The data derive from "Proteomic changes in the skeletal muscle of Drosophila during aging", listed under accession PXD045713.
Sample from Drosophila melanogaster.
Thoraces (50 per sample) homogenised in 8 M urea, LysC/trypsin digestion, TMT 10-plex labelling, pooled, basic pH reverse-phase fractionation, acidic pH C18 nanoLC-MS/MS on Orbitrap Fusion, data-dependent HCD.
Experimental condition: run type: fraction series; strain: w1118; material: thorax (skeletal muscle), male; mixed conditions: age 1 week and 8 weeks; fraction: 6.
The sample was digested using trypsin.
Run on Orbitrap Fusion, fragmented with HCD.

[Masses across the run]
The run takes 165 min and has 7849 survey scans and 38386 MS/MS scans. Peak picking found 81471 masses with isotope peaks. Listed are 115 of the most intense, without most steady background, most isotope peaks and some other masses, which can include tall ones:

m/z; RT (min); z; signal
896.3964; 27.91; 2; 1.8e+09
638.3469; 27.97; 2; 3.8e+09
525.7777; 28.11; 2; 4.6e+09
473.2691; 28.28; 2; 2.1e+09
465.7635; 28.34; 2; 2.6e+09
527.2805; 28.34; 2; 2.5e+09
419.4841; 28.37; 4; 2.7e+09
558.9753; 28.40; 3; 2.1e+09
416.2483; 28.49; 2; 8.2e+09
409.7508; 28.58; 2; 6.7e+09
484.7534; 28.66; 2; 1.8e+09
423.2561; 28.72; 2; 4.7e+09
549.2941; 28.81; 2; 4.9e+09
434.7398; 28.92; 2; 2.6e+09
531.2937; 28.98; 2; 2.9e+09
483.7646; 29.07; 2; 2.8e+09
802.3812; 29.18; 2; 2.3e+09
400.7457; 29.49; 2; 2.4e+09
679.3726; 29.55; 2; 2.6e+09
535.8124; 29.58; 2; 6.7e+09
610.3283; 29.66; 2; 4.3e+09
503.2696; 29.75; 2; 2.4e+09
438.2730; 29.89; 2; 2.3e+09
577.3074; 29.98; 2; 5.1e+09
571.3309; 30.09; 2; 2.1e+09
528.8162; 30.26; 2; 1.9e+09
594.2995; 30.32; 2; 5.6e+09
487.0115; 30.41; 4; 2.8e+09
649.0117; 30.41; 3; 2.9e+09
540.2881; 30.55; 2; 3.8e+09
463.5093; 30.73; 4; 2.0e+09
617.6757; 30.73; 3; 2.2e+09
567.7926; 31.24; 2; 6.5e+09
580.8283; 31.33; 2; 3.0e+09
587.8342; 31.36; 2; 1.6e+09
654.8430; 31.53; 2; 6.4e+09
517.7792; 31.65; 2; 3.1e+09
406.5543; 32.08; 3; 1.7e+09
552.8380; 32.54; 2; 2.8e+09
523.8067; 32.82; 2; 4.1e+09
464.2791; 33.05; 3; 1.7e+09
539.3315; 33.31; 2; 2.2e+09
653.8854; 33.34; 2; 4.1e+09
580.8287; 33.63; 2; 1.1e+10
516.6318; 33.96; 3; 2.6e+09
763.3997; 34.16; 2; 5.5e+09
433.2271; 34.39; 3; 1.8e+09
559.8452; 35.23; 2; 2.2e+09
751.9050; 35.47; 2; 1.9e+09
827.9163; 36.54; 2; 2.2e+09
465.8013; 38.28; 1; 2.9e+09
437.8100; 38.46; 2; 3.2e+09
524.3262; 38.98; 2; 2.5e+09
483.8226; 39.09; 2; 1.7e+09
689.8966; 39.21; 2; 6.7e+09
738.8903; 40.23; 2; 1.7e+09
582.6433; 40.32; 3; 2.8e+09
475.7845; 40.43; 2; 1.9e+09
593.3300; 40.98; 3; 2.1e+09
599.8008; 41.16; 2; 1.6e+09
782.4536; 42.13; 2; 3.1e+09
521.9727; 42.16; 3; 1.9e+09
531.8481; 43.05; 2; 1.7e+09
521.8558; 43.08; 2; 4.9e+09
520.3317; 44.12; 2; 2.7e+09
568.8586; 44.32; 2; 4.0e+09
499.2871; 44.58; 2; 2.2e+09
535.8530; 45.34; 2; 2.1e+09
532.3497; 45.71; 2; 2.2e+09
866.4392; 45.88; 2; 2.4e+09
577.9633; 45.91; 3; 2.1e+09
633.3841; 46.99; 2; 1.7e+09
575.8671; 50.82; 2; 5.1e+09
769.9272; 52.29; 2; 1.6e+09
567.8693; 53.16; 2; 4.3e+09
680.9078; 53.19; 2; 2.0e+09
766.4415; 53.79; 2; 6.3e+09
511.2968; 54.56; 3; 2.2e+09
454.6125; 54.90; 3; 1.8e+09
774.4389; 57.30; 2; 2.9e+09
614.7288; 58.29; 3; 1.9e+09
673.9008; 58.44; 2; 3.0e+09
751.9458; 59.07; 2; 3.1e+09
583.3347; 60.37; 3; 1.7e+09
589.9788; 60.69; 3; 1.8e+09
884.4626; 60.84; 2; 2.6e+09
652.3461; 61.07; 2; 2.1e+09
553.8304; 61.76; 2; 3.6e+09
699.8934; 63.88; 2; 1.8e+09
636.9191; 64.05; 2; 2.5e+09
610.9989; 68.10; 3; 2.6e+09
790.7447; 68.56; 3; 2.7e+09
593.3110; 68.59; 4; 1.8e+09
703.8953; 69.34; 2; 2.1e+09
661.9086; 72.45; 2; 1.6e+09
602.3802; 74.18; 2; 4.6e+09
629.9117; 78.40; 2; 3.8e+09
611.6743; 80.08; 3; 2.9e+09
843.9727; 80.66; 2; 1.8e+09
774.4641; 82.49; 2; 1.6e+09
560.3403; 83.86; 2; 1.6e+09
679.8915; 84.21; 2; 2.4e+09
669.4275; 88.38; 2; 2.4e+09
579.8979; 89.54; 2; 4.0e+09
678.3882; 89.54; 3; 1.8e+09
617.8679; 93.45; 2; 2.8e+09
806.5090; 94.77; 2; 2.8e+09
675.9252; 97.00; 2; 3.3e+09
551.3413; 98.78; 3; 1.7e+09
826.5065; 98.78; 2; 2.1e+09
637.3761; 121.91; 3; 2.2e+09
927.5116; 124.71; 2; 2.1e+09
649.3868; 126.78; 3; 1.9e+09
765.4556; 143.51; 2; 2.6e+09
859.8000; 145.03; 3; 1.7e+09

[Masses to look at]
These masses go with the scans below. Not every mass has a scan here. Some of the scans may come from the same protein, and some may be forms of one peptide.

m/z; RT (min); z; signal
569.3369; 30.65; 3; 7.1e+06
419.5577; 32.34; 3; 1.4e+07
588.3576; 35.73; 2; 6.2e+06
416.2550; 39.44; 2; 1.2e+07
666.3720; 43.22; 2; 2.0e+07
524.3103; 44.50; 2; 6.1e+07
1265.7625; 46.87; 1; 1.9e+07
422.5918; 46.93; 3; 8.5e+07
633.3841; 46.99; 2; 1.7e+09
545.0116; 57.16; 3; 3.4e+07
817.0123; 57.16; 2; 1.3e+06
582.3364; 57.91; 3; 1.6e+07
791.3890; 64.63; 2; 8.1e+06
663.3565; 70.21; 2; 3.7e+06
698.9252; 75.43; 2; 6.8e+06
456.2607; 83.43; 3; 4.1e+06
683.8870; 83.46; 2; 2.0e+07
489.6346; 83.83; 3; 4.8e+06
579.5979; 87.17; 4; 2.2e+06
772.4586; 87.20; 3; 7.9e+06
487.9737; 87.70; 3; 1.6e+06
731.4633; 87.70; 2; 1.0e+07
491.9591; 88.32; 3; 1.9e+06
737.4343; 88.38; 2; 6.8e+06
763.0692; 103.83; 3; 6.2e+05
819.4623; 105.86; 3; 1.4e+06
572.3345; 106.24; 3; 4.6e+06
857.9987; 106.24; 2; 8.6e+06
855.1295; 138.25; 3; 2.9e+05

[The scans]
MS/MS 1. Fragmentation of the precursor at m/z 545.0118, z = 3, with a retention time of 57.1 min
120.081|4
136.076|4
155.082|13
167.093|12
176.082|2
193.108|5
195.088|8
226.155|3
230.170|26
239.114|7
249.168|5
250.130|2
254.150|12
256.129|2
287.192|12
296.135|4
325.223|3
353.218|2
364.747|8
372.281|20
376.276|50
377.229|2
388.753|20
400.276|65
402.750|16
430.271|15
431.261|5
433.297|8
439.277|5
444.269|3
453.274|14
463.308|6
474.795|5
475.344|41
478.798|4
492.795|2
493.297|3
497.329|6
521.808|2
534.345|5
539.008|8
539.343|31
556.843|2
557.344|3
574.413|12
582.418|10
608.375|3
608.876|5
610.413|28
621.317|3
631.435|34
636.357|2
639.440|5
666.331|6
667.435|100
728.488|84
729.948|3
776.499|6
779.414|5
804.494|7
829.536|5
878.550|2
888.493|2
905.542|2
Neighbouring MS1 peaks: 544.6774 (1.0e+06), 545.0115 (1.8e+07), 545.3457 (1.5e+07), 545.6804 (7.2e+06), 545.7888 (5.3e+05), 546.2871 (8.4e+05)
Candidate: [+229.1629]-GIPLGHTPGVVK[+229.1629]
Est. probability: 99%
From: Glyoxylate reductase/hydroxypyruvate reductase (CCG31673, Q9VII9)
Peak identities: [(667.435, "b_5"), (728.488, "y_5"), (400.276, "b_2"), (376.276, "y_1"), (475.344, "y_2"), (631.435, "y_4"), (610.413, "b_4"), (230.170, "whole tag"), (372.281, "a_2"), (402.750, "b_6(2+)"), (453.274, "b_7(2+)"), (155.082, "internal-PG"), (287.192, "b_1"), (574.413, "y_3"), (167.093, "internal-GH-CO"), (254.150, "internal-PGV"), (582.418, "a_4"), (195.088, "internal-GH"), (364.747, "y_5(2+)"), (539.008, "parent-H2O(3+)"), (239.114, "internal-HT"), (804.494, "b_6"), (776.499, "a_6"), (497.329, "b_3"), (829.536, "y_6"), (639.440, "a_5"), (474.795, "y_7-H2O(2+)"), (296.135, "internal-GHT"), (444.269, "b_7-H2O(2+)"), (608.375, "y_10-H2O(2+)"), (492.795, "b_8-H2O(2+)"), (353.218, "internal-PGVV"), (905.542, "b_7"), (256.129, "internal-TPG")]

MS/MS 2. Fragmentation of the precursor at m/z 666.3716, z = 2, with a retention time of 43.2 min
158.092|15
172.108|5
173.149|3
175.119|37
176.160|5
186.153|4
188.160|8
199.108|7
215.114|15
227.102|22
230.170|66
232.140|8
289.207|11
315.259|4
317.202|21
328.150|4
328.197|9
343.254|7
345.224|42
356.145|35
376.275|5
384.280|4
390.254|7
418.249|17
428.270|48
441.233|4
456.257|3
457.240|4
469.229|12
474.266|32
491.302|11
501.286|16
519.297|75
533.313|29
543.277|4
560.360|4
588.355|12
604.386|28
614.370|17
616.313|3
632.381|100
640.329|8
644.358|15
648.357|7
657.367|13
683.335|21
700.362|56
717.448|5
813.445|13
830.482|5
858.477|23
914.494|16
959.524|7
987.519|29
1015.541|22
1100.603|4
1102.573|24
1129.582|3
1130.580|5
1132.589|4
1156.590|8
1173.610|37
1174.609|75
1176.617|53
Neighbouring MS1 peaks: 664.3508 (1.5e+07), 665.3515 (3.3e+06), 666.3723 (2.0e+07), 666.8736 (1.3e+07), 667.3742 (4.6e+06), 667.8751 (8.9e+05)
Candidate: [+229.1629]-STTIPEELGR
Est. probability: 99%
From: Phospholipid-transporting ATPase (CG6263, Q9VK06)
Peak identities: [(632.381, "b_4"), (519.297, "b_3"), (230.170, "whole tag"), (700.362, "y_6"), (345.224, "y_3"), (175.119, "y_1"), (356.145, "internal-PEE"), (474.266, "y_4"), (987.519, "b_7"), (604.386, "a_4"), (858.477, "b_6"), (1015.541, "y_9"), (227.102, "internal-PE"), (317.202, "b_1"), (683.335, "y_6-NH3"), (614.370, "b_4-H2O"), (418.249, "b_2"), (914.494, "y_8"), (501.286, "b_3-H2O"), (158.092, "y_1-NH3"), (215.114, "y_2-NH3"), (813.445, "y_7"), (657.367, "parent-H2O(2+)"), (469.229, "internal-IPEE"), (491.302, "a_3"), (289.207, "a_1"), (328.197, "y_3-NH3"), (232.140, "y_2"), (390.254, "a_2"), (199.108, "internal-PE-CO"), (959.524, "a_7"), (830.482, "a_6"), (441.233, "internal-TIPE"), (1100.603, "b_8"), (457.240, "y_4-NH3"), (456.257, "y_4-H2O")]

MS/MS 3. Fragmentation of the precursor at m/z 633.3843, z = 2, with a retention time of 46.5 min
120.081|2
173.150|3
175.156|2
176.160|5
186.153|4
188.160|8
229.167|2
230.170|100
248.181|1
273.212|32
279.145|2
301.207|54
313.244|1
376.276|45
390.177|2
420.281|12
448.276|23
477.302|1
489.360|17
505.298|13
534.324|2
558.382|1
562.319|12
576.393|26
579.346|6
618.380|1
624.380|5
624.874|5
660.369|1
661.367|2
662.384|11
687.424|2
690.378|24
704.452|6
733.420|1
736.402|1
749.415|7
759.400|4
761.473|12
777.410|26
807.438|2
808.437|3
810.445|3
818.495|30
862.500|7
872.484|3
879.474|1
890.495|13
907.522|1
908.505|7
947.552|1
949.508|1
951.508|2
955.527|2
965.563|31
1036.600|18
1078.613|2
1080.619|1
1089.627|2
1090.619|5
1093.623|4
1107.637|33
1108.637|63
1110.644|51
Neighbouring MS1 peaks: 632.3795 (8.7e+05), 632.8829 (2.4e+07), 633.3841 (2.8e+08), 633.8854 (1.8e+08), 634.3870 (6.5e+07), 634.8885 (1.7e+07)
Candidate: [+229.1629]-AFGGQSLK[+229.1629]
Est. probability: 99%
From: Succinate dehydrogenase [ubiquinone] flavoprotein subunit, mitochondrial (SdhA, Q94523)
Peak identities: [(230.170, "whole tag"), (301.207, "b_1"), (376.276, "y_1"), (273.212, "a_1"), (965.563, "y_7"), (818.495, "y_6"), (777.410, "b_6"), (576.393, "y_3"), (690.378, "b_5"), (448.276, "b_2"), (489.360, "y_2"), (890.495, "b_7"), (505.298, "b_3"), (420.281, "a_2"), (562.319, "b_4"), (761.473, "y_5"), (662.384, "a_5"), (862.500, "a_7"), (749.415, "a_6"), (704.452, "y_4"), (624.874, "parent-NH3(2+)"), (624.380, "parent-H2O(2+)"), (759.400, "b_6-H2O"), (872.484, "b_7-H2O"), (687.424, "y_4-NH3"), (534.324, "a_4"), (390.177, "internal-FGGQ"), (120.081, "F immonium"), (558.382, "y_3-H2O"), (477.302, "a_3"), (947.552, "y_7-H2O")]

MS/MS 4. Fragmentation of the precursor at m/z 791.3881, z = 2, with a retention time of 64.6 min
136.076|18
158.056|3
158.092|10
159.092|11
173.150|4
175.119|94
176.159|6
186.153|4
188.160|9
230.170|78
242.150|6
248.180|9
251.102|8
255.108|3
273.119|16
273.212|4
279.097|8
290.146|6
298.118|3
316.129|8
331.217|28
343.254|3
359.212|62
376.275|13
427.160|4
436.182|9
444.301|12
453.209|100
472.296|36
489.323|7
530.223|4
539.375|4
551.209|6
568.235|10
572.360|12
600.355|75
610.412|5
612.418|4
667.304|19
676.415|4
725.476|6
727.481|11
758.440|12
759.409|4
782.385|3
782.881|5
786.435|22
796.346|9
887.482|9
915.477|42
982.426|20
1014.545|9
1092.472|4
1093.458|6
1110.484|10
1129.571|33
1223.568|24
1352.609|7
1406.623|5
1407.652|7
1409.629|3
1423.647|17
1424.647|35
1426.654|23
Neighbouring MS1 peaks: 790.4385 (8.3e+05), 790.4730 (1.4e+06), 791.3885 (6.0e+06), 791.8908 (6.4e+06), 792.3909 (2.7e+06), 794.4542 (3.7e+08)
Candidate: [+229.1629]-ELQWEVDYDR
Est. probability: 99%
From: Coenzyme Q8 (Coq8, Q9VYI6)
Peak identities: [(453.209, "y_3"), (175.119, "y_1"), (230.170, "whole tag"), (600.355, "b_3"), (359.212, "b_1"), (915.477, "b_5"), (472.296, "b_2"), (1129.571, "b_7"), (331.217, "a_1"), (1223.568, "y_9"), (786.435, "b_4"), (982.426, "y_7"), (667.304, "y_5"), (136.076, "Y immonium"), (273.119, "y_2-NH3"), (572.360, "a_3"), (758.440, "a_4"), (444.301, "a_2"), (159.092, "W immonium"), (158.092, "y_1-NH3"), (1110.484, "y_8"), (568.235, "y_4"), (796.346, "y_6"), (436.182, "y_3-NH3"), (1014.545, "b_6"), (887.482, "a_5"), (251.102, "internal-DY-CO"), (279.097, "internal-DY"), (316.129, "internal-WE"), (1407.652, "b_9"), (551.209, "y_4-NH3"), (1093.458, "y_8-NH3"), (290.146, "y_2"), (242.150, "internal-LQ"), (782.881, "parent-NH3(2+)"), (530.223, "internal-WEVD"), (1092.472, "y_8-H2O"), (298.118, "internal-WE-H2O"), (782.385, "parent-H2O(2+)")]

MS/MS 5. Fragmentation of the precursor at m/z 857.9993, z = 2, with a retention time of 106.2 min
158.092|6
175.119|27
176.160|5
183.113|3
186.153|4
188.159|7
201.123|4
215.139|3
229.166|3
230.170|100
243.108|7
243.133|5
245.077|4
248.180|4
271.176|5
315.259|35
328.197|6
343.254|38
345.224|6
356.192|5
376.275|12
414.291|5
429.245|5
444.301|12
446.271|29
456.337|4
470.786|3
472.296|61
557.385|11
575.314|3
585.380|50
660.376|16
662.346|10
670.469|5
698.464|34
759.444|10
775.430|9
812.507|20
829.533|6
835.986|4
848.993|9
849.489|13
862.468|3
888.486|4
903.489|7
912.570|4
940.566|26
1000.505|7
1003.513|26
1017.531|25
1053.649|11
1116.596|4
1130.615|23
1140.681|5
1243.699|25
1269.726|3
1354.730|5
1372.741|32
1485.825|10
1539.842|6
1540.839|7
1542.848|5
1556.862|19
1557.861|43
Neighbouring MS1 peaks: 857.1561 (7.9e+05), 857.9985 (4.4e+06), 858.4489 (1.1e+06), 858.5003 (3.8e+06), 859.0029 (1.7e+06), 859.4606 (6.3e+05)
Candidate: [+229.1629]-IELINQLSETGLR
Est. probability: 99%
From: hydroxymethylglutaryl-CoA lyase (Hmgcl, Q9VM58)
Peak identities: [(230.170, "whole tag"), (472.296, "b_2"), (585.380, "b_3"), (343.254, "b_1"), (315.259, "a_1"), (698.464, "b_4"), (1372.741, "y_12"), (446.271, "y_4"), (175.119, "y_1"), (940.566, "b_6"), (1017.531, "y_9"), (1243.699, "y_11"), (1130.615, "y_10"), (812.507, "b_5"), (849.489, "parent-NH3(2+)"), (444.301, "a_2"), (1053.649, "b_7"), (557.385, "a_3"), (662.346, "y_6"), (775.430, "y_7"), (848.993, "parent-H2O(2+)"), (243.108, "internal-NQ"), (903.489, "y_8"), (1000.505, "y_9-NH3"), (345.224, "y_3"), (158.092, "y_1-NH3"), (328.197, "y_3-NH3"), (243.133, "internal-EL"), (429.245, "y_4-NH3"), (271.176, "y_2-NH3"), (356.192, "internal-INQ"), (1354.730, "y_12-H2O"), (1140.681, "b_8"), (670.469, "a_4"), (912.570, "a_6"), (201.123, "internal-LS"), (1269.726, "b_9"), (215.139, "internal-EL-CO"), (575.314, "y_5"), (183.113, "internal-LS-H2O")]

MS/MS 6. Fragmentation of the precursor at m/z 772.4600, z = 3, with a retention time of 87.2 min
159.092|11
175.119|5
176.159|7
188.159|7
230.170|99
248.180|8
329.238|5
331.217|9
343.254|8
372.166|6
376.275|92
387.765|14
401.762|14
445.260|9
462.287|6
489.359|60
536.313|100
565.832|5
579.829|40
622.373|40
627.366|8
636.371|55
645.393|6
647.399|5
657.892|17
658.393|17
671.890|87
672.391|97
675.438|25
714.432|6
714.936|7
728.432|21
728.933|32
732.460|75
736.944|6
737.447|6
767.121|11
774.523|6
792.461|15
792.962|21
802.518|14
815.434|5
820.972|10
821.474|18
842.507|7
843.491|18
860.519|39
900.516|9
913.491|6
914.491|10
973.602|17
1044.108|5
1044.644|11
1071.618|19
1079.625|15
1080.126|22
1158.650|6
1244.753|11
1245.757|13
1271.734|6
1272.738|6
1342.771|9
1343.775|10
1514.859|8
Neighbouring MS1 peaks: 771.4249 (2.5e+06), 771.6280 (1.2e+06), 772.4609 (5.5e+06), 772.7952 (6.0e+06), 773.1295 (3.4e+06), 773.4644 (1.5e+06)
Candidate: [+229.1629]-TNK[+229.1629]PGDSLAIQGWIK[+229.1629]
Est. probability: 99%
From: asparagine--tRNA ligase (AsnRS-m, Q7JZR5)
Peak identities: [(536.313, "b_6(2+)"), (230.170, "whole tag"), (672.391, "b_9(2+) isotope"), (376.275, "y_1"), (671.890, "b_9(2+)"), (732.460, "y_4"), (489.359, "y_2"), (636.371, "b_8(2+)"), (579.829, "b_7(2+)"), (860.519, "y_5"), (728.933, "b_10(2+) isotope"), (675.438, "y_3"), (728.432, "b_10(2+)"), (792.962, "b_11(2+) isotope"), (1071.618, "b_6"), (821.474, "b_12(2+) isotope"), (843.491, "y_5-NH3"), (973.602, "y_6"), (792.461, "b_11(2+)"), (802.518, "b_3"), (401.762, "b_3(2+)"), (1245.757, "y_9 isotope"), (159.092, "W immonium"), (1244.753, "y_9"), (1044.644, "y_7"), (820.972, "b_12(2+)"), (1343.775, "b_9 isotope"), (445.260, "b_2"), (1342.771, "b_9"), (331.217, "b_1"), (627.366, "b_8-H2O(2+)"), (774.523, "a_3"), (1272.738, "b_8 isotope"), (372.166, "internal-QGW"), (1158.650, "b_7"), (1271.734, "b_8")]

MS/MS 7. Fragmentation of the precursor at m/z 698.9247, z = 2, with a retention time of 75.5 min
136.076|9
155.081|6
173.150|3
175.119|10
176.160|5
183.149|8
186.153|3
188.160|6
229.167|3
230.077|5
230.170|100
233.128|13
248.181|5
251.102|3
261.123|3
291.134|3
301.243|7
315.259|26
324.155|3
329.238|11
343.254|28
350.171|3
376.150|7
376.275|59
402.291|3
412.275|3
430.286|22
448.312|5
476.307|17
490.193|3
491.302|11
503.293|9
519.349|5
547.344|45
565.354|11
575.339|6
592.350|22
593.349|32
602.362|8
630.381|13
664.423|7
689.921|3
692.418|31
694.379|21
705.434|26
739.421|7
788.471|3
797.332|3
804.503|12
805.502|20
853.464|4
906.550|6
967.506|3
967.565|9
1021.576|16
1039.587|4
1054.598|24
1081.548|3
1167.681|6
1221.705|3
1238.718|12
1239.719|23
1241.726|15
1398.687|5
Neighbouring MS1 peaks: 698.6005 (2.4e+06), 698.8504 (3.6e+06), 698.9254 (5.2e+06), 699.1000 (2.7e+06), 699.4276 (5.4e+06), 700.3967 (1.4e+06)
Candidate: [+229.1629]-ISYVLTDK[+229.1629]
Est. probability: 99%
From: Phospholipid-transporting ATPase (CG6263, Q9VK06)
Peak identities: [(230.170, "whole tag"), (376.275, "y_1"), (593.349, "b_3"), (692.418, "b_4"), (343.254, "b_1"), (705.434, "y_4"), (315.259, "a_1"), (1054.598, "y_7"), (592.350, "y_3"), (430.286, "b_2"), (805.502, "b_5"), (1021.576, "b_7"), (804.503, "y_5"), (565.354, "a_3"), (491.302, "y_2"), (967.565, "y_6"), (136.076, "Y immonium"), (664.423, "a_4"), (906.550, "b_6"), (575.339, "b_3-H2O"), (251.102, "internal-SY"), (689.921, "parent-H2O(2+)"), (350.171, "internal-SYV"), (402.291, "a_2"), (412.275, "b_2-H2O")]

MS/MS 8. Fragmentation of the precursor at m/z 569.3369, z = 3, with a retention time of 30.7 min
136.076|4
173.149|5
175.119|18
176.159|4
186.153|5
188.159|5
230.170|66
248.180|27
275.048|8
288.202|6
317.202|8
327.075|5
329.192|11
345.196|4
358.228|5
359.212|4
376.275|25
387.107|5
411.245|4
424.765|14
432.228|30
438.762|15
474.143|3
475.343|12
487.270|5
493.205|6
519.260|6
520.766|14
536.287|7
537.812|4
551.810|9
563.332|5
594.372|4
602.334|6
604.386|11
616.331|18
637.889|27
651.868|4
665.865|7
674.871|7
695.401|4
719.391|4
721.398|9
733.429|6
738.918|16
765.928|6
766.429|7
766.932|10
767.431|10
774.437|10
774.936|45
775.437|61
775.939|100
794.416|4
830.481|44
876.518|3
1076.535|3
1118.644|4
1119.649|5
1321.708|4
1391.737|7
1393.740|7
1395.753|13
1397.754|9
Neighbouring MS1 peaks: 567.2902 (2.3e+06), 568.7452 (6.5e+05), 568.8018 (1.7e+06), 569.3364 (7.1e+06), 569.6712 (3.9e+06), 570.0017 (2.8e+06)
Candidate: [+229.1629]-SDSK[+229.1629]PEEVK[+229.1629]
Est. probability: 99%
From: Uncharacterized protein, isoform A (anon-EST:fe2A9, Q59DP4)
Peak identities: [(230.170, "whole tag"), (830.481, "y_5"), (432.228, "b_2"), (637.889, "y_7(2+)"), (376.275, "y_1"), (616.331, "b_7(2+)"), (438.762, "b_4(2+)"), (475.343, "y_2"), (604.386, "y_3"), (551.810, "b_6(2+)"), (317.202, "b_1"), (665.865, "b_8(2+)"), (519.260, "b_3"), (733.429, "y_4"), (563.332, "parent-H2O(3+)"), (695.401, "y_8(2+)"), (594.372, "y_6(2+)"), (876.518, "b_4")]

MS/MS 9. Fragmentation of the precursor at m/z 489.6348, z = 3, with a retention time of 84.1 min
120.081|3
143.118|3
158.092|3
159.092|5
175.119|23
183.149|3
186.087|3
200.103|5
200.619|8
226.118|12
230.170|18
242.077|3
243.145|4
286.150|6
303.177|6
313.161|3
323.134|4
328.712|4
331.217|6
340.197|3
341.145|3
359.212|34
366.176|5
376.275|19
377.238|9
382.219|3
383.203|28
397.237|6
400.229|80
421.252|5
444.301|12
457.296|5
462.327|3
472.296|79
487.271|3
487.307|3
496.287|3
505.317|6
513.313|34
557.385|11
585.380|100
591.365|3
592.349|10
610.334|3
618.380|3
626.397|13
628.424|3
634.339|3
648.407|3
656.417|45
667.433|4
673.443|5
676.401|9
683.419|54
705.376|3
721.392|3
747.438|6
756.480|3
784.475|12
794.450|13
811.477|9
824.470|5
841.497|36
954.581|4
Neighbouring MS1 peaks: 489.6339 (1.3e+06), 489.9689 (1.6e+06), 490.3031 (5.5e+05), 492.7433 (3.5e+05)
Candidate: [+229.1629]-ELLAQGLLPQR
Est. probability: 99%
From: Eukaryotic translation initiation factor 3 subunit C (eIF3c, A1ZAX1)
Peak identities: [(585.380, "b_3"), (400.229, "y_3"), (472.296, "b_2"), (683.419, "y_6"), (656.417, "b_4"), (841.497, "b_6"), (513.313, "y_4"), (359.212, "b_1"), (383.203, "y_3-NH3"), (175.119, "y_1"), (230.170, "whole tag"), (626.397, "y_5"), (794.450, "y_7-NH3"), (226.118, "internal-PQ"), (444.301, "a_2"), (784.475, "b_5"), (557.385, "a_3"), (811.477, "y_7"), (200.619, "y_3(2+)"), (303.177, "y_2"), (286.150, "y_2-NH3"), (331.217, "a_1"), (200.103, "internal-AQ"), (824.470, "b_6-NH3"), (954.581, "b_7"), (628.424, "a_4"), (382.219, "y_3-H2O"), (186.087, "internal-QG"), (496.287, "y_4-NH3"), (158.092, "y_1-NH3"), (756.480, "a_5")]

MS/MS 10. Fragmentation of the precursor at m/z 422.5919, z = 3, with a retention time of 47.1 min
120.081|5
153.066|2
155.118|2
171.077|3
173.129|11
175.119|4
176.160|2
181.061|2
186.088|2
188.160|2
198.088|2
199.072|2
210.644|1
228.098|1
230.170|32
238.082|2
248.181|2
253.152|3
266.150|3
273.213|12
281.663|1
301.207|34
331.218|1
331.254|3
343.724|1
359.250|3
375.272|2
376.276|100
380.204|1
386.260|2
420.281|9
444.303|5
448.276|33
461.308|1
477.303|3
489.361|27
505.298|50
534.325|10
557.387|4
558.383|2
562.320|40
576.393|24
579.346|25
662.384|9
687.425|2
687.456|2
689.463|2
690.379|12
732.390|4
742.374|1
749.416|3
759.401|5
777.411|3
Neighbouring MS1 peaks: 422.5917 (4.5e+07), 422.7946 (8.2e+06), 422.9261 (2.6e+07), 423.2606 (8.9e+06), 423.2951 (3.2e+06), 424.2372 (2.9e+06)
Same neutral mass as scan 3, in a different charge state. Shared peaks include scan 3's b_2, b_3, b_4, b_5, b_6, y_1, y_2 and y_3.
Candidate: [+229.1629]-AFGGQSLK[+229.1629]
Est. probability: 99%
From: Succinate dehydrogenase [ubiquinone] flavoprotein subunit, mitochondrial (SdhA, Q94523)
Peak identities: [(376.276, "y_1"), (505.298, "b_3"), (562.320, "b_4"), (301.207, "b_1"), (448.276, "b_2"), (230.170, "whole tag"), (489.361, "y_2"), (576.393, "y_3"), (690.379, "b_5"), (273.213, "a_1"), (534.325, "a_4"), (662.384, "a_5"), (420.281, "a_2"), (759.401, "b_6-H2O"), (120.081, "F immonium"), (477.303, "a_3"), (749.416, "a_6"), (777.411, "b_6"), (359.250, "y_1-NH3"), (558.383, "y_3-H2O"), (687.425, "y_4-NH3"), (186.088, "internal-GQ"), (343.724, "y_4-H2O(2+)")]

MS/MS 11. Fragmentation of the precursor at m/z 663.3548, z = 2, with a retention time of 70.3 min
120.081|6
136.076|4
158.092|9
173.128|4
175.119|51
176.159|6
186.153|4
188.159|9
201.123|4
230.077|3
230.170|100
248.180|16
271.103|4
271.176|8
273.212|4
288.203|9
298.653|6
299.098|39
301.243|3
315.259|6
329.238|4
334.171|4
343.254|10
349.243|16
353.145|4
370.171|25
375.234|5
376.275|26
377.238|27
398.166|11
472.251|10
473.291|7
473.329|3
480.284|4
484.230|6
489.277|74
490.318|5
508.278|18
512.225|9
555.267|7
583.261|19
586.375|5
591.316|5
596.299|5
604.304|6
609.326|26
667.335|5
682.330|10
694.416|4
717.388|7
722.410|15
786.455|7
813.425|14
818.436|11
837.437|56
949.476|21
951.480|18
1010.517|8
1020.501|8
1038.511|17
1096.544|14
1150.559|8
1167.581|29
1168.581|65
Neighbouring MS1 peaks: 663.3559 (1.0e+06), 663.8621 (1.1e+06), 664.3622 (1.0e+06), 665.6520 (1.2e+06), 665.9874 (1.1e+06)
Candidate: [+229.1629]-FMTLDNSIR
Est. probability: 99%
From: Nucleic-acid-binding protein from mobile element jockey (gag, P21330)
Peak identities: [(230.170, "whole tag"), (489.277, "y_4"), (837.437, "b_5"), (175.119, "y_1"), (377.238, "b_1"), (609.326, "b_3"), (949.476, "y_8"), (508.278, "b_2"), (951.480, "b_6"), (1038.511, "b_7"), (349.243, "a_1"), (722.410, "b_4"), (818.436, "y_7"), (472.251, "y_4-NH3"), (158.092, "y_1-NH3"), (288.203, "y_2"), (1010.517, "a_7"), (1020.501, "b_7-H2O"), (271.176, "y_2-NH3"), (717.388, "y_6"), (604.304, "y_5"), (120.081, "F immonium"), (375.234, "y_3"), (591.316, "b_3-H2O"), (173.128, "internal-SI-CO"), (480.284, "a_2"), (694.416, "a_4"), (201.123, "internal-SI"), (230.077, "internal-DN")]

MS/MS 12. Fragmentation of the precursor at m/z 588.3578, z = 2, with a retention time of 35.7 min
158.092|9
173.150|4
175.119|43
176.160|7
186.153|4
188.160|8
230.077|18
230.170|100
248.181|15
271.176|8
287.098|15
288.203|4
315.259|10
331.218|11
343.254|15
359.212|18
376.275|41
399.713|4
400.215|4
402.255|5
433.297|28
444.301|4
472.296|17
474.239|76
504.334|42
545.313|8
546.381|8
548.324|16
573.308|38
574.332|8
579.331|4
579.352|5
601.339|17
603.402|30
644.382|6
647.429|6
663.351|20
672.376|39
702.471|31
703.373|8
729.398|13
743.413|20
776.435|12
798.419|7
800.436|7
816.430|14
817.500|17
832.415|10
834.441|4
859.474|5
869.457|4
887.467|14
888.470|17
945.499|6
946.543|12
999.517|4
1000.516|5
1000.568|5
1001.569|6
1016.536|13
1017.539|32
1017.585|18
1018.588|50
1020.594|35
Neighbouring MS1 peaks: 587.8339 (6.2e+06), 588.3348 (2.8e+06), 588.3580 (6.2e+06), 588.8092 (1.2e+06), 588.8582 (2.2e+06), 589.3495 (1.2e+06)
Candidate: [+229.1629]-EDVVAGK[+229.1629]
Est. probability: 99%
From: Zinc finger protein 593 homolog (CG3224, Q9W3Y0)
Peak identities: [(230.170, "whole tag"), (474.239, "b_2"), (504.334, "y_3"), (376.275, "y_1"), (672.376, "b_4"), (573.308, "b_3"), (702.471, "y_5"), (603.402, "y_4"), (433.297, "y_2"), (743.413, "b_5"), (359.212, "b_1"), (817.500, "y_6"), (331.218, "a_1"), (545.313, "a_3"), (800.436, "b_6"), (644.382, "a_4"), (579.352, "parent-H2O(2+)")]
Probably mixed in: [+229.1629]-LEEQSALR/2 at m/z 587.83, with y_1 175.119, y_2 288.203, b_2 472.296, y_5 574.332, b_3 601.339, y_6 703.373, b_4 729.398, b_5 816.430, y_7 832.415, b_6 887.467

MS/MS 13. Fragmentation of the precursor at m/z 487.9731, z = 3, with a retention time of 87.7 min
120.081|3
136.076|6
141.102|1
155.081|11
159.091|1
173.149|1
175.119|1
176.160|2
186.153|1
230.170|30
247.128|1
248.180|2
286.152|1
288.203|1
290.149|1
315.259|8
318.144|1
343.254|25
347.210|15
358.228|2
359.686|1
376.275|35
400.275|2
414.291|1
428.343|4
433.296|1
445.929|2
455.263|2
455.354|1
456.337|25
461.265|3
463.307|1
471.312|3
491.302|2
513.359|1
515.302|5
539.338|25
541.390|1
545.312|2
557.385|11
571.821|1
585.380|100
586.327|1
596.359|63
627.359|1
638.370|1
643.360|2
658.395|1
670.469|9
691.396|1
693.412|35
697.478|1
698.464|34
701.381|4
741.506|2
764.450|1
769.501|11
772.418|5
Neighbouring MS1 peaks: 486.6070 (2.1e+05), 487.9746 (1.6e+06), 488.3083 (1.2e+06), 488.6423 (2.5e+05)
Candidate: [+229.1629]-LIEIAPGYK[+229.1629]
Est. probability: 99%
From: Modular serine protease (modSP, Q9VER6)
Peak identities: [(585.380, "b_3"), (596.359, "y_3"), (376.275, "y_1"), (693.412, "y_4"), (698.464, "b_4"), (230.170, "whole tag"), (456.337, "b_2"), (539.338, "y_2"), (343.254, "b_1"), (347.210, "y_4(2+)"), (155.081, "internal-PG"), (557.385, "a_3"), (769.501, "b_5"), (670.469, "a_4"), (315.259, "a_1"), (136.076, "Y immonium"), (428.343, "a_2"), (741.506, "a_5"), (764.450, "y_5"), (318.144, "internal-PGY")]

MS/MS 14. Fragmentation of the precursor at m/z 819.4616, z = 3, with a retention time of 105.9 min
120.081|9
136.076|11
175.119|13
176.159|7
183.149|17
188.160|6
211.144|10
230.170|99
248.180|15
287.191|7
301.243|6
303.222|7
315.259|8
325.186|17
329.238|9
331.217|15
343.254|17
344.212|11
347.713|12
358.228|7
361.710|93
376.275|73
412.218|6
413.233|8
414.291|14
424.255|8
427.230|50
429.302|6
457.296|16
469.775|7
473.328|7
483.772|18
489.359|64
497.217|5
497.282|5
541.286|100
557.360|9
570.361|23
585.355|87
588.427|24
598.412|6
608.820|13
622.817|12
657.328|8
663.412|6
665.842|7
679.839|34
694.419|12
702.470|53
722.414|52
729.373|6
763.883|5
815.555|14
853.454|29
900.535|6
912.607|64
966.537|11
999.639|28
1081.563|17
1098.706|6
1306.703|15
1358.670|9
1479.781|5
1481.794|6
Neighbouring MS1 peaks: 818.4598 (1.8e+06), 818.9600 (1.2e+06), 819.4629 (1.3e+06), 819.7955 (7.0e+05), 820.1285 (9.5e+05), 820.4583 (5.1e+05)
Candidate: [+229.1629]-NLQHMIDYNVSPINVLK[+229.1629]
Est. probability: 99%
From: Transcription termination factor, mitochondrial (mTTF, Q9V3F3)
Peak identities: [(541.286, "b_7(2+)"), (230.170, "whole tag"), (361.710, "b_4(2+)"), (585.355, "b_3"), (376.275, "y_1"), (489.359, "y_2"), (912.607, "y_6"), (702.470, "y_4"), (722.414, "b_4"), (427.230, "b_5(2+)"), (679.839, "b_9(2+)"), (853.454, "b_5"), (999.639, "y_7"), (588.427, "y_3"), (483.772, "b_6(2+)"), (1081.563, "b_7"), (325.186, "internal-PIN"), (183.149, "internal-PI-CO"), (457.296, "b_2"), (815.555, "y_5"), (622.817, "b_8(2+)"), (694.419, "a_4"), (966.537, "b_6"), (136.076, "Y immonium"), (344.212, "b_1"), (211.144, "internal-PI"), (1358.670, "b_9"), (557.360, "a_3"), (424.255, "internal-PINV"), (729.373, "b_10(2+)"), (1098.706, "y_8"), (412.218, "internal-SPIN"), (429.302, "a_2"), (763.883, "b_11-H2O(2+)"), (497.217, "internal-HMID")]

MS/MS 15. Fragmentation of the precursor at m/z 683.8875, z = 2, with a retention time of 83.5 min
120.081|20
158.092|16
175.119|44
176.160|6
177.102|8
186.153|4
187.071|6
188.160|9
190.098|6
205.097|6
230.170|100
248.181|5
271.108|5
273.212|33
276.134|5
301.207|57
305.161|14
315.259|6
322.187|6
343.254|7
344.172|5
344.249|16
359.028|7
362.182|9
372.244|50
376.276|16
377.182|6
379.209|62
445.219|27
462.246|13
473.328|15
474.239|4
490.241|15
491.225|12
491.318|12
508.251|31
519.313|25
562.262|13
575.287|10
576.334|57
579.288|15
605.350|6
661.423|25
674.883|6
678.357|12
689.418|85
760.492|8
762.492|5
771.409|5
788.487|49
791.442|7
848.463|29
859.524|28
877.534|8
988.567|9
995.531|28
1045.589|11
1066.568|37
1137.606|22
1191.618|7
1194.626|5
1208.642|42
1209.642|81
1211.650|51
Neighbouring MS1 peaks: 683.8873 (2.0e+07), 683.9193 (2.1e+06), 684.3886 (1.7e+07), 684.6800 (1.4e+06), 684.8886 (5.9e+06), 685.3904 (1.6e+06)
Candidate: [+229.1629]-AAFGLVAEGFR
Est. probability: 99%
From: Succinate dehydrogenase [ubiquinone] flavoprotein subunit, mitochondrial (SdhA, Q94523)
Peak identities: [(230.170, "whole tag"), (689.418, "b_5"), (379.209, "y_3"), (576.334, "b_4"), (301.207, "b_1"), (372.244, "b_2"), (788.487, "b_6"), (175.119, "y_1"), (1066.568, "y_10"), (273.212, "a_1"), (508.251, "y_4"), (848.463, "y_8"), (995.531, "y_9"), (859.524, "b_7"), (519.313, "b_3"), (661.423, "a_5"), (120.081, "F immonium"), (344.249, "a_2"), (158.092, "y_1-NH3"), (579.288, "y_5"), (490.241, "y_4-H2O"), (305.161, "y_2-NH3"), (562.262, "y_5-NH3"), (491.225, "y_4-NH3"), (678.357, "y_6"), (491.318, "a_3"), (1045.589, "b_9"), (362.182, "y_3-NH3"), (988.567, "b_8"), (177.102, "internal-FG-CO"), (760.492, "a_6"), (791.442, "y_7"), (322.187, "y_2"), (187.071, "internal-EG"), (674.883, "parent-H2O(2+)"), (205.097, "internal-FG"), (276.134, "internal-AFG")]

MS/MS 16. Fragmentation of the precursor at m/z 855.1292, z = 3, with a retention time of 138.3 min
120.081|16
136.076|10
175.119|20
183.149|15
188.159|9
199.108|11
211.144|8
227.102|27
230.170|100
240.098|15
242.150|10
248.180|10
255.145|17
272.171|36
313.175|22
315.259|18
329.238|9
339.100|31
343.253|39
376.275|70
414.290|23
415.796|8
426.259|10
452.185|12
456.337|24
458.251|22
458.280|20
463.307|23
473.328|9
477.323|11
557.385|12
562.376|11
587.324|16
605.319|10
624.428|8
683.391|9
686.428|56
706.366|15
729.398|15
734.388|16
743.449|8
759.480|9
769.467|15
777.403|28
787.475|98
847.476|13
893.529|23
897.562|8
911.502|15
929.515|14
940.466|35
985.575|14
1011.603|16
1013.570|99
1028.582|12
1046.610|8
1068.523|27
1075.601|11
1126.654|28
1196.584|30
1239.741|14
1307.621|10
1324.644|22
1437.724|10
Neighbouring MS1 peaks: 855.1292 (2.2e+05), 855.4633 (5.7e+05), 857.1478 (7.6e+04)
Candidate: [+229.1629]-LLTETPEILQQQYATFWPR
Est. probability: 99%
From: Exportin-2 (Cse1, Q9XZU1)
Peak identities: [(230.170, "whole tag"), (1013.570, "b_7"), (787.475, "b_5"), (686.428, "b_4"), (343.253, "b_1"), (272.171, "y_2"), (940.466, "y_7"), (1196.584, "y_9"), (777.403, "y_6"), (1126.654, "b_8"), (227.102, "internal-PE"), (1068.523, "y_8"), (456.337, "b_2"), (1324.644, "y_10"), (458.251, "y_3"), (175.119, "y_1"), (315.259, "a_1"), (255.145, "y_2-NH3"), (120.081, "F immonium"), (706.366, "y_5"), (769.467, "b_5-H2O"), (985.575, "a_7"), (1239.741, "b_9"), (557.385, "b_3"), (199.108, "internal-TP"), (1307.621, "y_10-NH3"), (605.319, "y_4"), (136.076, "Y immonium"), (242.150, "internal-LQ"), (1437.724, "y_11"), (759.480, "a_5")]

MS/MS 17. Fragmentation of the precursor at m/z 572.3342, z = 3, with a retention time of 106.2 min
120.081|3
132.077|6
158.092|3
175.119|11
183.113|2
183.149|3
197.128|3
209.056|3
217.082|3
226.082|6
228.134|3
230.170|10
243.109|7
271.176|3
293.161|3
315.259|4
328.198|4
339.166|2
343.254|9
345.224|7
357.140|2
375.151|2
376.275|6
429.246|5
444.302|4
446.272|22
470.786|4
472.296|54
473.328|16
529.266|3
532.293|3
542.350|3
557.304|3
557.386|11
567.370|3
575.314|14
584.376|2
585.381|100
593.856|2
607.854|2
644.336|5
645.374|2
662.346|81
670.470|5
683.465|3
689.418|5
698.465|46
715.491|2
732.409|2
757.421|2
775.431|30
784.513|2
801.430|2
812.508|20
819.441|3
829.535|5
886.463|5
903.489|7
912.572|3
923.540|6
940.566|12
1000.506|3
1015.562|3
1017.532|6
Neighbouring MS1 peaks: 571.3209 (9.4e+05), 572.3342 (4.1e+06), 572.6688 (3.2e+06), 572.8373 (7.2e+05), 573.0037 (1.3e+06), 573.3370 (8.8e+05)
The same neutral mass as scan 5, in a different charge state and at about the same time. The peaks in common include that scan's y_1, y_3, y_4, y_5, y_6, y_7, y_8 and y_9.
Candidate: [+229.1629]-IELINQLSETGLR
Est. probability: 99%
From: hydroxymethylglutaryl-CoA lyase (Hmgcl, Q9VM58)
Peak identities: [(585.381, "b_3"), (662.346, "y_6"), (472.296, "b_2"), (698.465, "b_4"), (775.431, "y_7"), (446.272, "y_4"), (812.508, "b_5"), (575.314, "y_5"), (940.566, "b_6"), (557.386, "a_3"), (175.119, "y_1"), (230.170, "whole tag"), (343.254, "b_1"), (243.109, "internal-NQ"), (903.489, "y_8"), (345.224, "y_3"), (923.540, "b_6-NH3"), (1017.532, "y_9"), (886.463, "y_8-NH3"), (429.246, "y_4-NH3"), (670.470, "a_4"), (644.336, "y_6-H2O"), (315.259, "a_1"), (444.302, "a_2"), (328.198, "y_3-NH3"), (557.304, "y_5-H2O"), (158.092, "y_1-NH3"), (228.134, "internal-IN"), (567.370, "b_3-H2O"), (912.572, "a_6"), (217.082, "internal-SE"), (271.176, "y_2-NH3"), (1000.506, "y_9-NH3"), (784.513, "a_5"), (757.421, "y_7-H2O"), (375.151, "internal-SETG")]

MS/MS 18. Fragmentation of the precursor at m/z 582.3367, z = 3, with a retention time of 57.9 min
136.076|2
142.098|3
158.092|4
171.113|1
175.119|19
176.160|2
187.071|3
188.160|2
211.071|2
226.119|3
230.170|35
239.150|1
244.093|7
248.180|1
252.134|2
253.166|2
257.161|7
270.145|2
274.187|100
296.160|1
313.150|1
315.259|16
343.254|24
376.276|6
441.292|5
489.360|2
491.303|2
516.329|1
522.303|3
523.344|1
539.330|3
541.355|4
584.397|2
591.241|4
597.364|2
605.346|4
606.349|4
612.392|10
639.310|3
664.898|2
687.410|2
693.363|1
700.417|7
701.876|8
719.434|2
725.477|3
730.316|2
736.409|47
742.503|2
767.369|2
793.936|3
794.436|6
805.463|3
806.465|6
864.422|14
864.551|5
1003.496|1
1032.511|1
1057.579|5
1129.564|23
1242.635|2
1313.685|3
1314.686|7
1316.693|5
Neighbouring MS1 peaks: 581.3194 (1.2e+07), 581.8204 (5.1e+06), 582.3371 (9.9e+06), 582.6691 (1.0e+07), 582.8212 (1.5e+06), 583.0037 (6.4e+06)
Candidate: [+229.1629]-LPTALRPQSYDVR
Est. probability: 99%
From: Aminopeptidase (Dmel\CG11951, Q9VAM2)
Peak identities: [(274.187, "y_2"), (736.409, "b_11(2+)"), (230.170, "whole tag"), (343.254, "b_1"), (175.119, "y_1"), (315.259, "a_1"), (864.422, "y_7"), (612.392, "b_4"), (701.876, "y_12(2+)"), (257.161, "y_2-NH3"), (864.551, "b_6-NH3"), (441.292, "b_6(2+)"), (158.092, "y_1-NH3"), (591.241, "internal-PQSYD"), (541.355, "b_3"), (226.119, "internal-PQ"), (725.477, "b_5"), (639.310, "y_5"), (539.330, "internal-PTALR"), (597.364, "b_9(2+)"), (136.076, "Y immonium"), (584.397, "a_4"), (270.145, "internal-PTA"), (767.369, "y_6"), (252.134, "internal-PTA-H2O"), (1003.496, "y_8-NH3"), (523.344, "b_3-H2O"), (693.363, "y_12-NH3(2+)"), (313.150, "internal-PQS")]

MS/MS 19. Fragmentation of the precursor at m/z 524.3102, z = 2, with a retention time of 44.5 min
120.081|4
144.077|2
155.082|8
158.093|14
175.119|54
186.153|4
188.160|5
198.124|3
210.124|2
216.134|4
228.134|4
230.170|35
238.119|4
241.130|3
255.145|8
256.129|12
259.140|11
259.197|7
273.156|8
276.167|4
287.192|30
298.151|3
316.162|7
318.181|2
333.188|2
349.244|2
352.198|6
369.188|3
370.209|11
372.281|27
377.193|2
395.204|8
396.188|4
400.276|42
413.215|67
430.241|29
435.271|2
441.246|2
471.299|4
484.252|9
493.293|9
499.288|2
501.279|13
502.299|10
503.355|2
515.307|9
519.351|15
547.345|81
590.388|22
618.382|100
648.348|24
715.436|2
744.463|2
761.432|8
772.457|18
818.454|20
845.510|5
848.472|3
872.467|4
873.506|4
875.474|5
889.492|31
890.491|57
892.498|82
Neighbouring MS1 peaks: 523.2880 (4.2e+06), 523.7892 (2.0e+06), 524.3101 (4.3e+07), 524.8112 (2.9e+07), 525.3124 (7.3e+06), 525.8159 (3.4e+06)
Candidate: [+229.1629]-GIFAPGTR
Est. probability: 99%
From: RNA-binding protein Pasilla (ps, A0A0B4KGY6)
Peak identities: [(618.382, "b_4"), (547.345, "b_3"), (413.215, "y_4-NH3"), (175.119, "y_1"), (400.276, "b_2"), (230.170, "whole tag"), (287.192, "b_1"), (430.241, "y_4"), (372.281, "a_2"), (648.348, "y_6"), (590.388, "a_4"), (772.457, "b_6"), (519.351, "a_3"), (158.093, "y_1-NH3"), (501.279, "y_5"), (256.129, "internal-PGT"), (259.140, "y_2-NH3"), (515.307, "parent-H2O(2+)"), (484.252, "y_5-NH3"), (761.432, "y_7"), (155.082, "internal-PG"), (316.162, "y_3-NH3"), (259.197, "a_1"), (845.510, "a_7"), (120.081, "F immonium"), (238.119, "internal-PGT-H2O"), (873.506, "b_7"), (276.167, "y_2"), (715.436, "b_5"), (333.188, "y_3"), (744.463, "a_6")]

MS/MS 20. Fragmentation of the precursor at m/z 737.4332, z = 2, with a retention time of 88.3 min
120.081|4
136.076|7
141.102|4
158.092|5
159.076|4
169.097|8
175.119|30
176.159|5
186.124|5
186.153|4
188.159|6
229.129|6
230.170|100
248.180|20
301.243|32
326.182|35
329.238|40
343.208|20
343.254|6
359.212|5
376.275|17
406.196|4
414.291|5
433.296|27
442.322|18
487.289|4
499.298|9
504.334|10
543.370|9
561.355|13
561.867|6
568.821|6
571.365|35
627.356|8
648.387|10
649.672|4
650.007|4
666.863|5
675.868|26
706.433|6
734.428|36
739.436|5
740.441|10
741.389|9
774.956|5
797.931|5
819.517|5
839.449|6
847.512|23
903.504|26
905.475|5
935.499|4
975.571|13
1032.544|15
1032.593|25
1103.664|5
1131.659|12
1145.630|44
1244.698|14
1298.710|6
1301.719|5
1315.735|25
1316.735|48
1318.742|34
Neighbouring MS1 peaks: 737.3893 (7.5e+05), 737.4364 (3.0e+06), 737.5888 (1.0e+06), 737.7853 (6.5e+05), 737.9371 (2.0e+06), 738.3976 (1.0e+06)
Candidate: [+229.1629]-VLEYLQGVPAR
Est. probability: 99%
From: carboxylesterase (alpha-Est5, A0A0B4K6V8)
Peak identities: [(230.170, "whole tag"), (1145.630, "y_10"), (329.238, "b_1"), (734.428, "b_4"), (571.365, "b_3"), (326.182, "y_3-NH3"), (301.243, "a_1"), (175.119, "y_1"), (903.504, "y_8"), (1032.593, "b_7"), (847.512, "b_5"), (343.208, "y_3"), (442.322, "b_2"), (1032.544, "y_9"), (975.571, "b_6"), (1131.659, "b_8"), (740.441, "y_7"), (499.298, "y_5"), (543.370, "a_3"), (627.356, "y_6"), (169.097, "internal-PA"), (136.076, "Y immonium"), (229.129, "y_2-NH3"), (706.433, "a_4"), (1103.664, "a_8"), (158.092, "y_1-NH3"), (819.517, "a_5"), (406.196, "internal-LEY"), (141.102, "internal-PA-CO")]

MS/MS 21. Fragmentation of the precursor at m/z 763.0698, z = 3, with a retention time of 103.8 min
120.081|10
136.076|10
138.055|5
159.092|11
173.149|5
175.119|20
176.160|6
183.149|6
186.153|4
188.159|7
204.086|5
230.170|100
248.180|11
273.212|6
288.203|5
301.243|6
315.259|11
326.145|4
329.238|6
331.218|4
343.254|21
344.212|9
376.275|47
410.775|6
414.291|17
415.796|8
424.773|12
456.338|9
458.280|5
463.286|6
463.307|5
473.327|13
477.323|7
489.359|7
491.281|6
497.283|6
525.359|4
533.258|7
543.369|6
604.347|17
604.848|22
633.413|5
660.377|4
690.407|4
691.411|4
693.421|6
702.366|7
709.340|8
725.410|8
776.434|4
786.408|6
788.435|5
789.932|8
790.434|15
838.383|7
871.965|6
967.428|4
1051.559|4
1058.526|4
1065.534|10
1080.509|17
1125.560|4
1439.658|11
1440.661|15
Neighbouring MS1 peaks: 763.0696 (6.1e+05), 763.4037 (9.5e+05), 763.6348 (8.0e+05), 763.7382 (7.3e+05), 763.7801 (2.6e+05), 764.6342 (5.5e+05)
Candidate: [+229.1629]-NFK[+229.1629]PFDLEEYWGQR
Est. probability: 99%
From: GEO11246p1 (LD45253, Q9VL29)
Peak identities: [(230.170, "whole tag"), (604.848, "b_6(2+) isotope"), (175.119, "y_1"), (604.347, "b_6(2+)"), (1080.509, "y_8"), (1440.661, "y_11 isotope"), (790.434, "b_9(2+) isotope"), (424.773, "b_3(2+)"), (159.092, "W immonium"), (1439.658, "y_11"), (120.081, "F immonium"), (136.076, "Y immonium"), (344.212, "b_1"), (789.932, "b_9(2+)"), (725.410, "b_8(2+)"), (709.340, "y_5"), (838.383, "y_6"), (491.281, "b_2"), (463.286, "a_2"), (967.428, "y_7")]

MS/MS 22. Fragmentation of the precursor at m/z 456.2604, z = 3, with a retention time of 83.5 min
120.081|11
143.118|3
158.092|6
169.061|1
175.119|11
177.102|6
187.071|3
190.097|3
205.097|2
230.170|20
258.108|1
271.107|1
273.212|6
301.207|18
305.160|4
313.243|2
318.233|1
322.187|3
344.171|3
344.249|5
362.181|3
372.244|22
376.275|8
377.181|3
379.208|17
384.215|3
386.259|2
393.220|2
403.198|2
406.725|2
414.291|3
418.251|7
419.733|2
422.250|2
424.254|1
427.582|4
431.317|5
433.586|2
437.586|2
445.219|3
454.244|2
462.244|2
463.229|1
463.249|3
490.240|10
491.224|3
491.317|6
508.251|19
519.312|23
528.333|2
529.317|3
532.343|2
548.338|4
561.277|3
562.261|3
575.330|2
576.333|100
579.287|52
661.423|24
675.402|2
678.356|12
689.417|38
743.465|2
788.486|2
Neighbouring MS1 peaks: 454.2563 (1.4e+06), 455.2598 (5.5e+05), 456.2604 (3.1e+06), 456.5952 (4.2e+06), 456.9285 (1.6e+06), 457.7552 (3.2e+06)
The same neutral mass as scan 15, at another charge and at about the same time. The peaks in common include scan 15's b_5, b_6, y_1, y_2, y_3, y_4, y_5 and y_6.
Candidate: [+229.1629]-AAFGLVAEGFR
Est. probability: 99%
From: Succinate dehydrogenase [ubiquinone] flavoprotein subunit, mitochondrial (SdhA, Q94523)
Peak identities: [(576.333, "b_4"), (579.287, "y_5"), (689.417, "b_5"), (661.423, "a_5"), (519.312, "b_3"), (372.244, "b_2"), (230.170, "whole tag"), (508.251, "y_4"), (301.207, "b_1"), (379.208, "y_3"), (678.356, "y_6"), (120.081, "F immonium"), (175.119, "y_1"), (490.240, "y_4-H2O"), (491.317, "a_3"), (273.212, "a_1"), (177.102, "internal-FG-CO"), (158.092, "y_1-NH3"), (344.249, "a_2"), (548.338, "a_4"), (305.160, "y_2-NH3"), (562.261, "y_5-NH3"), (561.277, "y_5-H2O"), (491.224, "y_4-NH3"), (322.187, "y_2"), (362.181, "y_3-NH3"), (187.071, "internal-EG"), (205.097, "internal-FG"), (788.486, "b_6"), (258.108, "internal-AEG"), (169.061, "internal-EG-H2O")]

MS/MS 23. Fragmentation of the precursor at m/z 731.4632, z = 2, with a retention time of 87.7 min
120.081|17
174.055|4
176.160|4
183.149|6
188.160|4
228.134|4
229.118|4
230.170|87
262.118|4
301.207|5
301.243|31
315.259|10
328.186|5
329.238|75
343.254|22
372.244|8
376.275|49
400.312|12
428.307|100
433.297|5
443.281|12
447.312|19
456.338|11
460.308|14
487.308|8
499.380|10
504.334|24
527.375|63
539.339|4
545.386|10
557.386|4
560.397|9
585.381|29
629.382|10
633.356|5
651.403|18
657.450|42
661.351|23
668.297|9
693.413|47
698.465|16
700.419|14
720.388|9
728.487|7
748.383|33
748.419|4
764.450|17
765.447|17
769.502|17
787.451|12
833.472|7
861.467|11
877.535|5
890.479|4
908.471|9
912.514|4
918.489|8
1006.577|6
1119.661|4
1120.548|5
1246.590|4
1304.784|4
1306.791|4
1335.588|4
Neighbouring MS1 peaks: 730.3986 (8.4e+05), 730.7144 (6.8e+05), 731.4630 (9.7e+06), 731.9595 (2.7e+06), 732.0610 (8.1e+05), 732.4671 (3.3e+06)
Same neutral mass as scan 13, at another charge and at about the same time. The peaks in common include that scan's b_2, b_3, b_4, b_5, y_1, y_2, y_4 and y_5.
Candidate: [+229.1629]-LIEIAPGYK[+229.1629]
Est. probability: 90%
From: Modular serine protease (modSP, Q9VER6)
Peak identities: [(230.170, "whole tag"), (376.275, "y_1"), (693.413, "y_4"), (585.381, "b_3"), (343.254, "b_1"), (769.502, "b_5"), (764.450, "y_5"), (698.465, "b_4"), (456.338, "b_2"), (315.259, "a_1"), (1006.577, "y_7"), (877.535, "y_6"), (1119.661, "y_8"), (539.339, "y_2"), (557.386, "a_3")]

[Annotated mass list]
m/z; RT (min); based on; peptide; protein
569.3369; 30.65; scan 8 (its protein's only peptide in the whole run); [+229.1629]-SDSK[+229.1629]PEEVK[+229.1629]; anon-EST:fe2A9 (rests on one peptide)
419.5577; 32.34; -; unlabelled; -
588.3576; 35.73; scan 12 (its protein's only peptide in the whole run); [+229.1629]-EDVVAGK[+229.1629]; CG3224 (rests on one peptide)
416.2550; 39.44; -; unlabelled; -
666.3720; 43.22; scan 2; [+229.1629]-STTIPEELGR; Phospholipid-transporting ATPase (Q9VK06)
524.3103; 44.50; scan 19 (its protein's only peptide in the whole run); [+229.1629]-GIFAPGTR; ps (rests on one peptide)
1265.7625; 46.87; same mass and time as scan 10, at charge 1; [+229.1629]-AFGGQSLK[+229.1629]; SdhA
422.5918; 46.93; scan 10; [+229.1629]-AFGGQSLK[+229.1629]; SdhA
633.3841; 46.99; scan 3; [+229.1629]-AFGGQSLK[+229.1629]; SdhA
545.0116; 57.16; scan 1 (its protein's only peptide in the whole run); [+229.1629]-GIPLGHTPGVVK[+229.1629]; Glyoxylate reductase/hydroxypyruvate reductase (Q9VII9) (rests on one peptide)
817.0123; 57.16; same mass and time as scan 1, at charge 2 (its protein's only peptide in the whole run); [+229.1629]-GIPLGHTPGVVK[+229.1629]; Glyoxylate reductase/hydroxypyruvate reductase (Q9VII9) (rests on one peptide)
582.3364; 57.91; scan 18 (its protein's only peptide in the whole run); [+229.1629]-LPTALRPQSYDVR; Aminopeptidase (Q9VAM2) (rests on one peptide)
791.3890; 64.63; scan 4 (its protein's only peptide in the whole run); [+229.1629]-ELQWEVDYDR; Coq8 (rests on one peptide)
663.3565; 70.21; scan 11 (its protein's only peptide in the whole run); [+229.1629]-FMTLDNSIR; gag (rests on one peptide)
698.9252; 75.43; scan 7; [+229.1629]-ISYVLTDK[+229.1629]; Phospholipid-transporting ATPase (Q9VK06)
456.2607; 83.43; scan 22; [+229.1629]-AAFGLVAEGFR; SdhA
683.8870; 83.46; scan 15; [+229.1629]-AAFGLVAEGFR; SdhA
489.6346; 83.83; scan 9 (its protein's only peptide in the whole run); [+229.1629]-ELLAQGLLPQR; eIF3c (rests on one peptide)
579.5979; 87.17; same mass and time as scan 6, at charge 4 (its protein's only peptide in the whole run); [+229.1629]-TNK[+229.1629]PGDSLAIQGWIK[+229.1629]; AsnRS-m (rests on one peptide)
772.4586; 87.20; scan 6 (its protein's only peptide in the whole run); [+229.1629]-TNK[+229.1629]PGDSLAIQGWIK[+229.1629]; AsnRS-m (rests on one peptide)
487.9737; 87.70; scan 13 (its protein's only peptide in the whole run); [+229.1629]-LIEIAPGYK[+229.1629]; modSP (rests on one peptide)
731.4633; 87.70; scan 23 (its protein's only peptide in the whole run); [+229.1629]-LIEIAPGYK[+229.1629]; modSP (rests on one peptide)
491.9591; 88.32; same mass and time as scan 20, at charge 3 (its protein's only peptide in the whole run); [+229.1629]-VLEYLQGVPAR; alpha-Est5 (rests on one peptide)
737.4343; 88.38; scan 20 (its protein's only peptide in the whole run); [+229.1629]-VLEYLQGVPAR; alpha-Est5 (rests on one peptide)
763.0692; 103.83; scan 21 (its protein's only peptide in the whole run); [+229.1629]-NFK[+229.1629]PFDLEEYWGQR; GEO11246p1 (Q9VL29) (rests on one peptide)
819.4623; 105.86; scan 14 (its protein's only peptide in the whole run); [+229.1629]-NLQHMIDYNVSPINVLK[+229.1629]; mTTF (rests on one peptide)
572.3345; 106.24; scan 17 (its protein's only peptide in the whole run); [+229.1629]-IELINQLSETGLR; Hmgcl (rests on one peptide)
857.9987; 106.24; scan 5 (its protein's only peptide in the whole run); [+229.1629]-IELINQLSETGLR; Hmgcl (rests on one peptide)
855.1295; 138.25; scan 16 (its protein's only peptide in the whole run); [+229.1629]-LLTETPEILQQQYATFWPR; Cse1 (rests on one peptide)

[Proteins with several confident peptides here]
- Scans 2 and 7: 2 peptides of Phospholipid-transporting ATPase (CG6263, Q9VK06). These scans cover residues 551-568 of its 1256 residues.
- Scans 3, 10, 15 and 22: 2 peptides of Succinate dehydrogenase [ubiquinone] flavoprotein subunit, mitochondrial (SdhA, Q94523). These scans cover residues 73-83 and 169-176 of its 661 residues.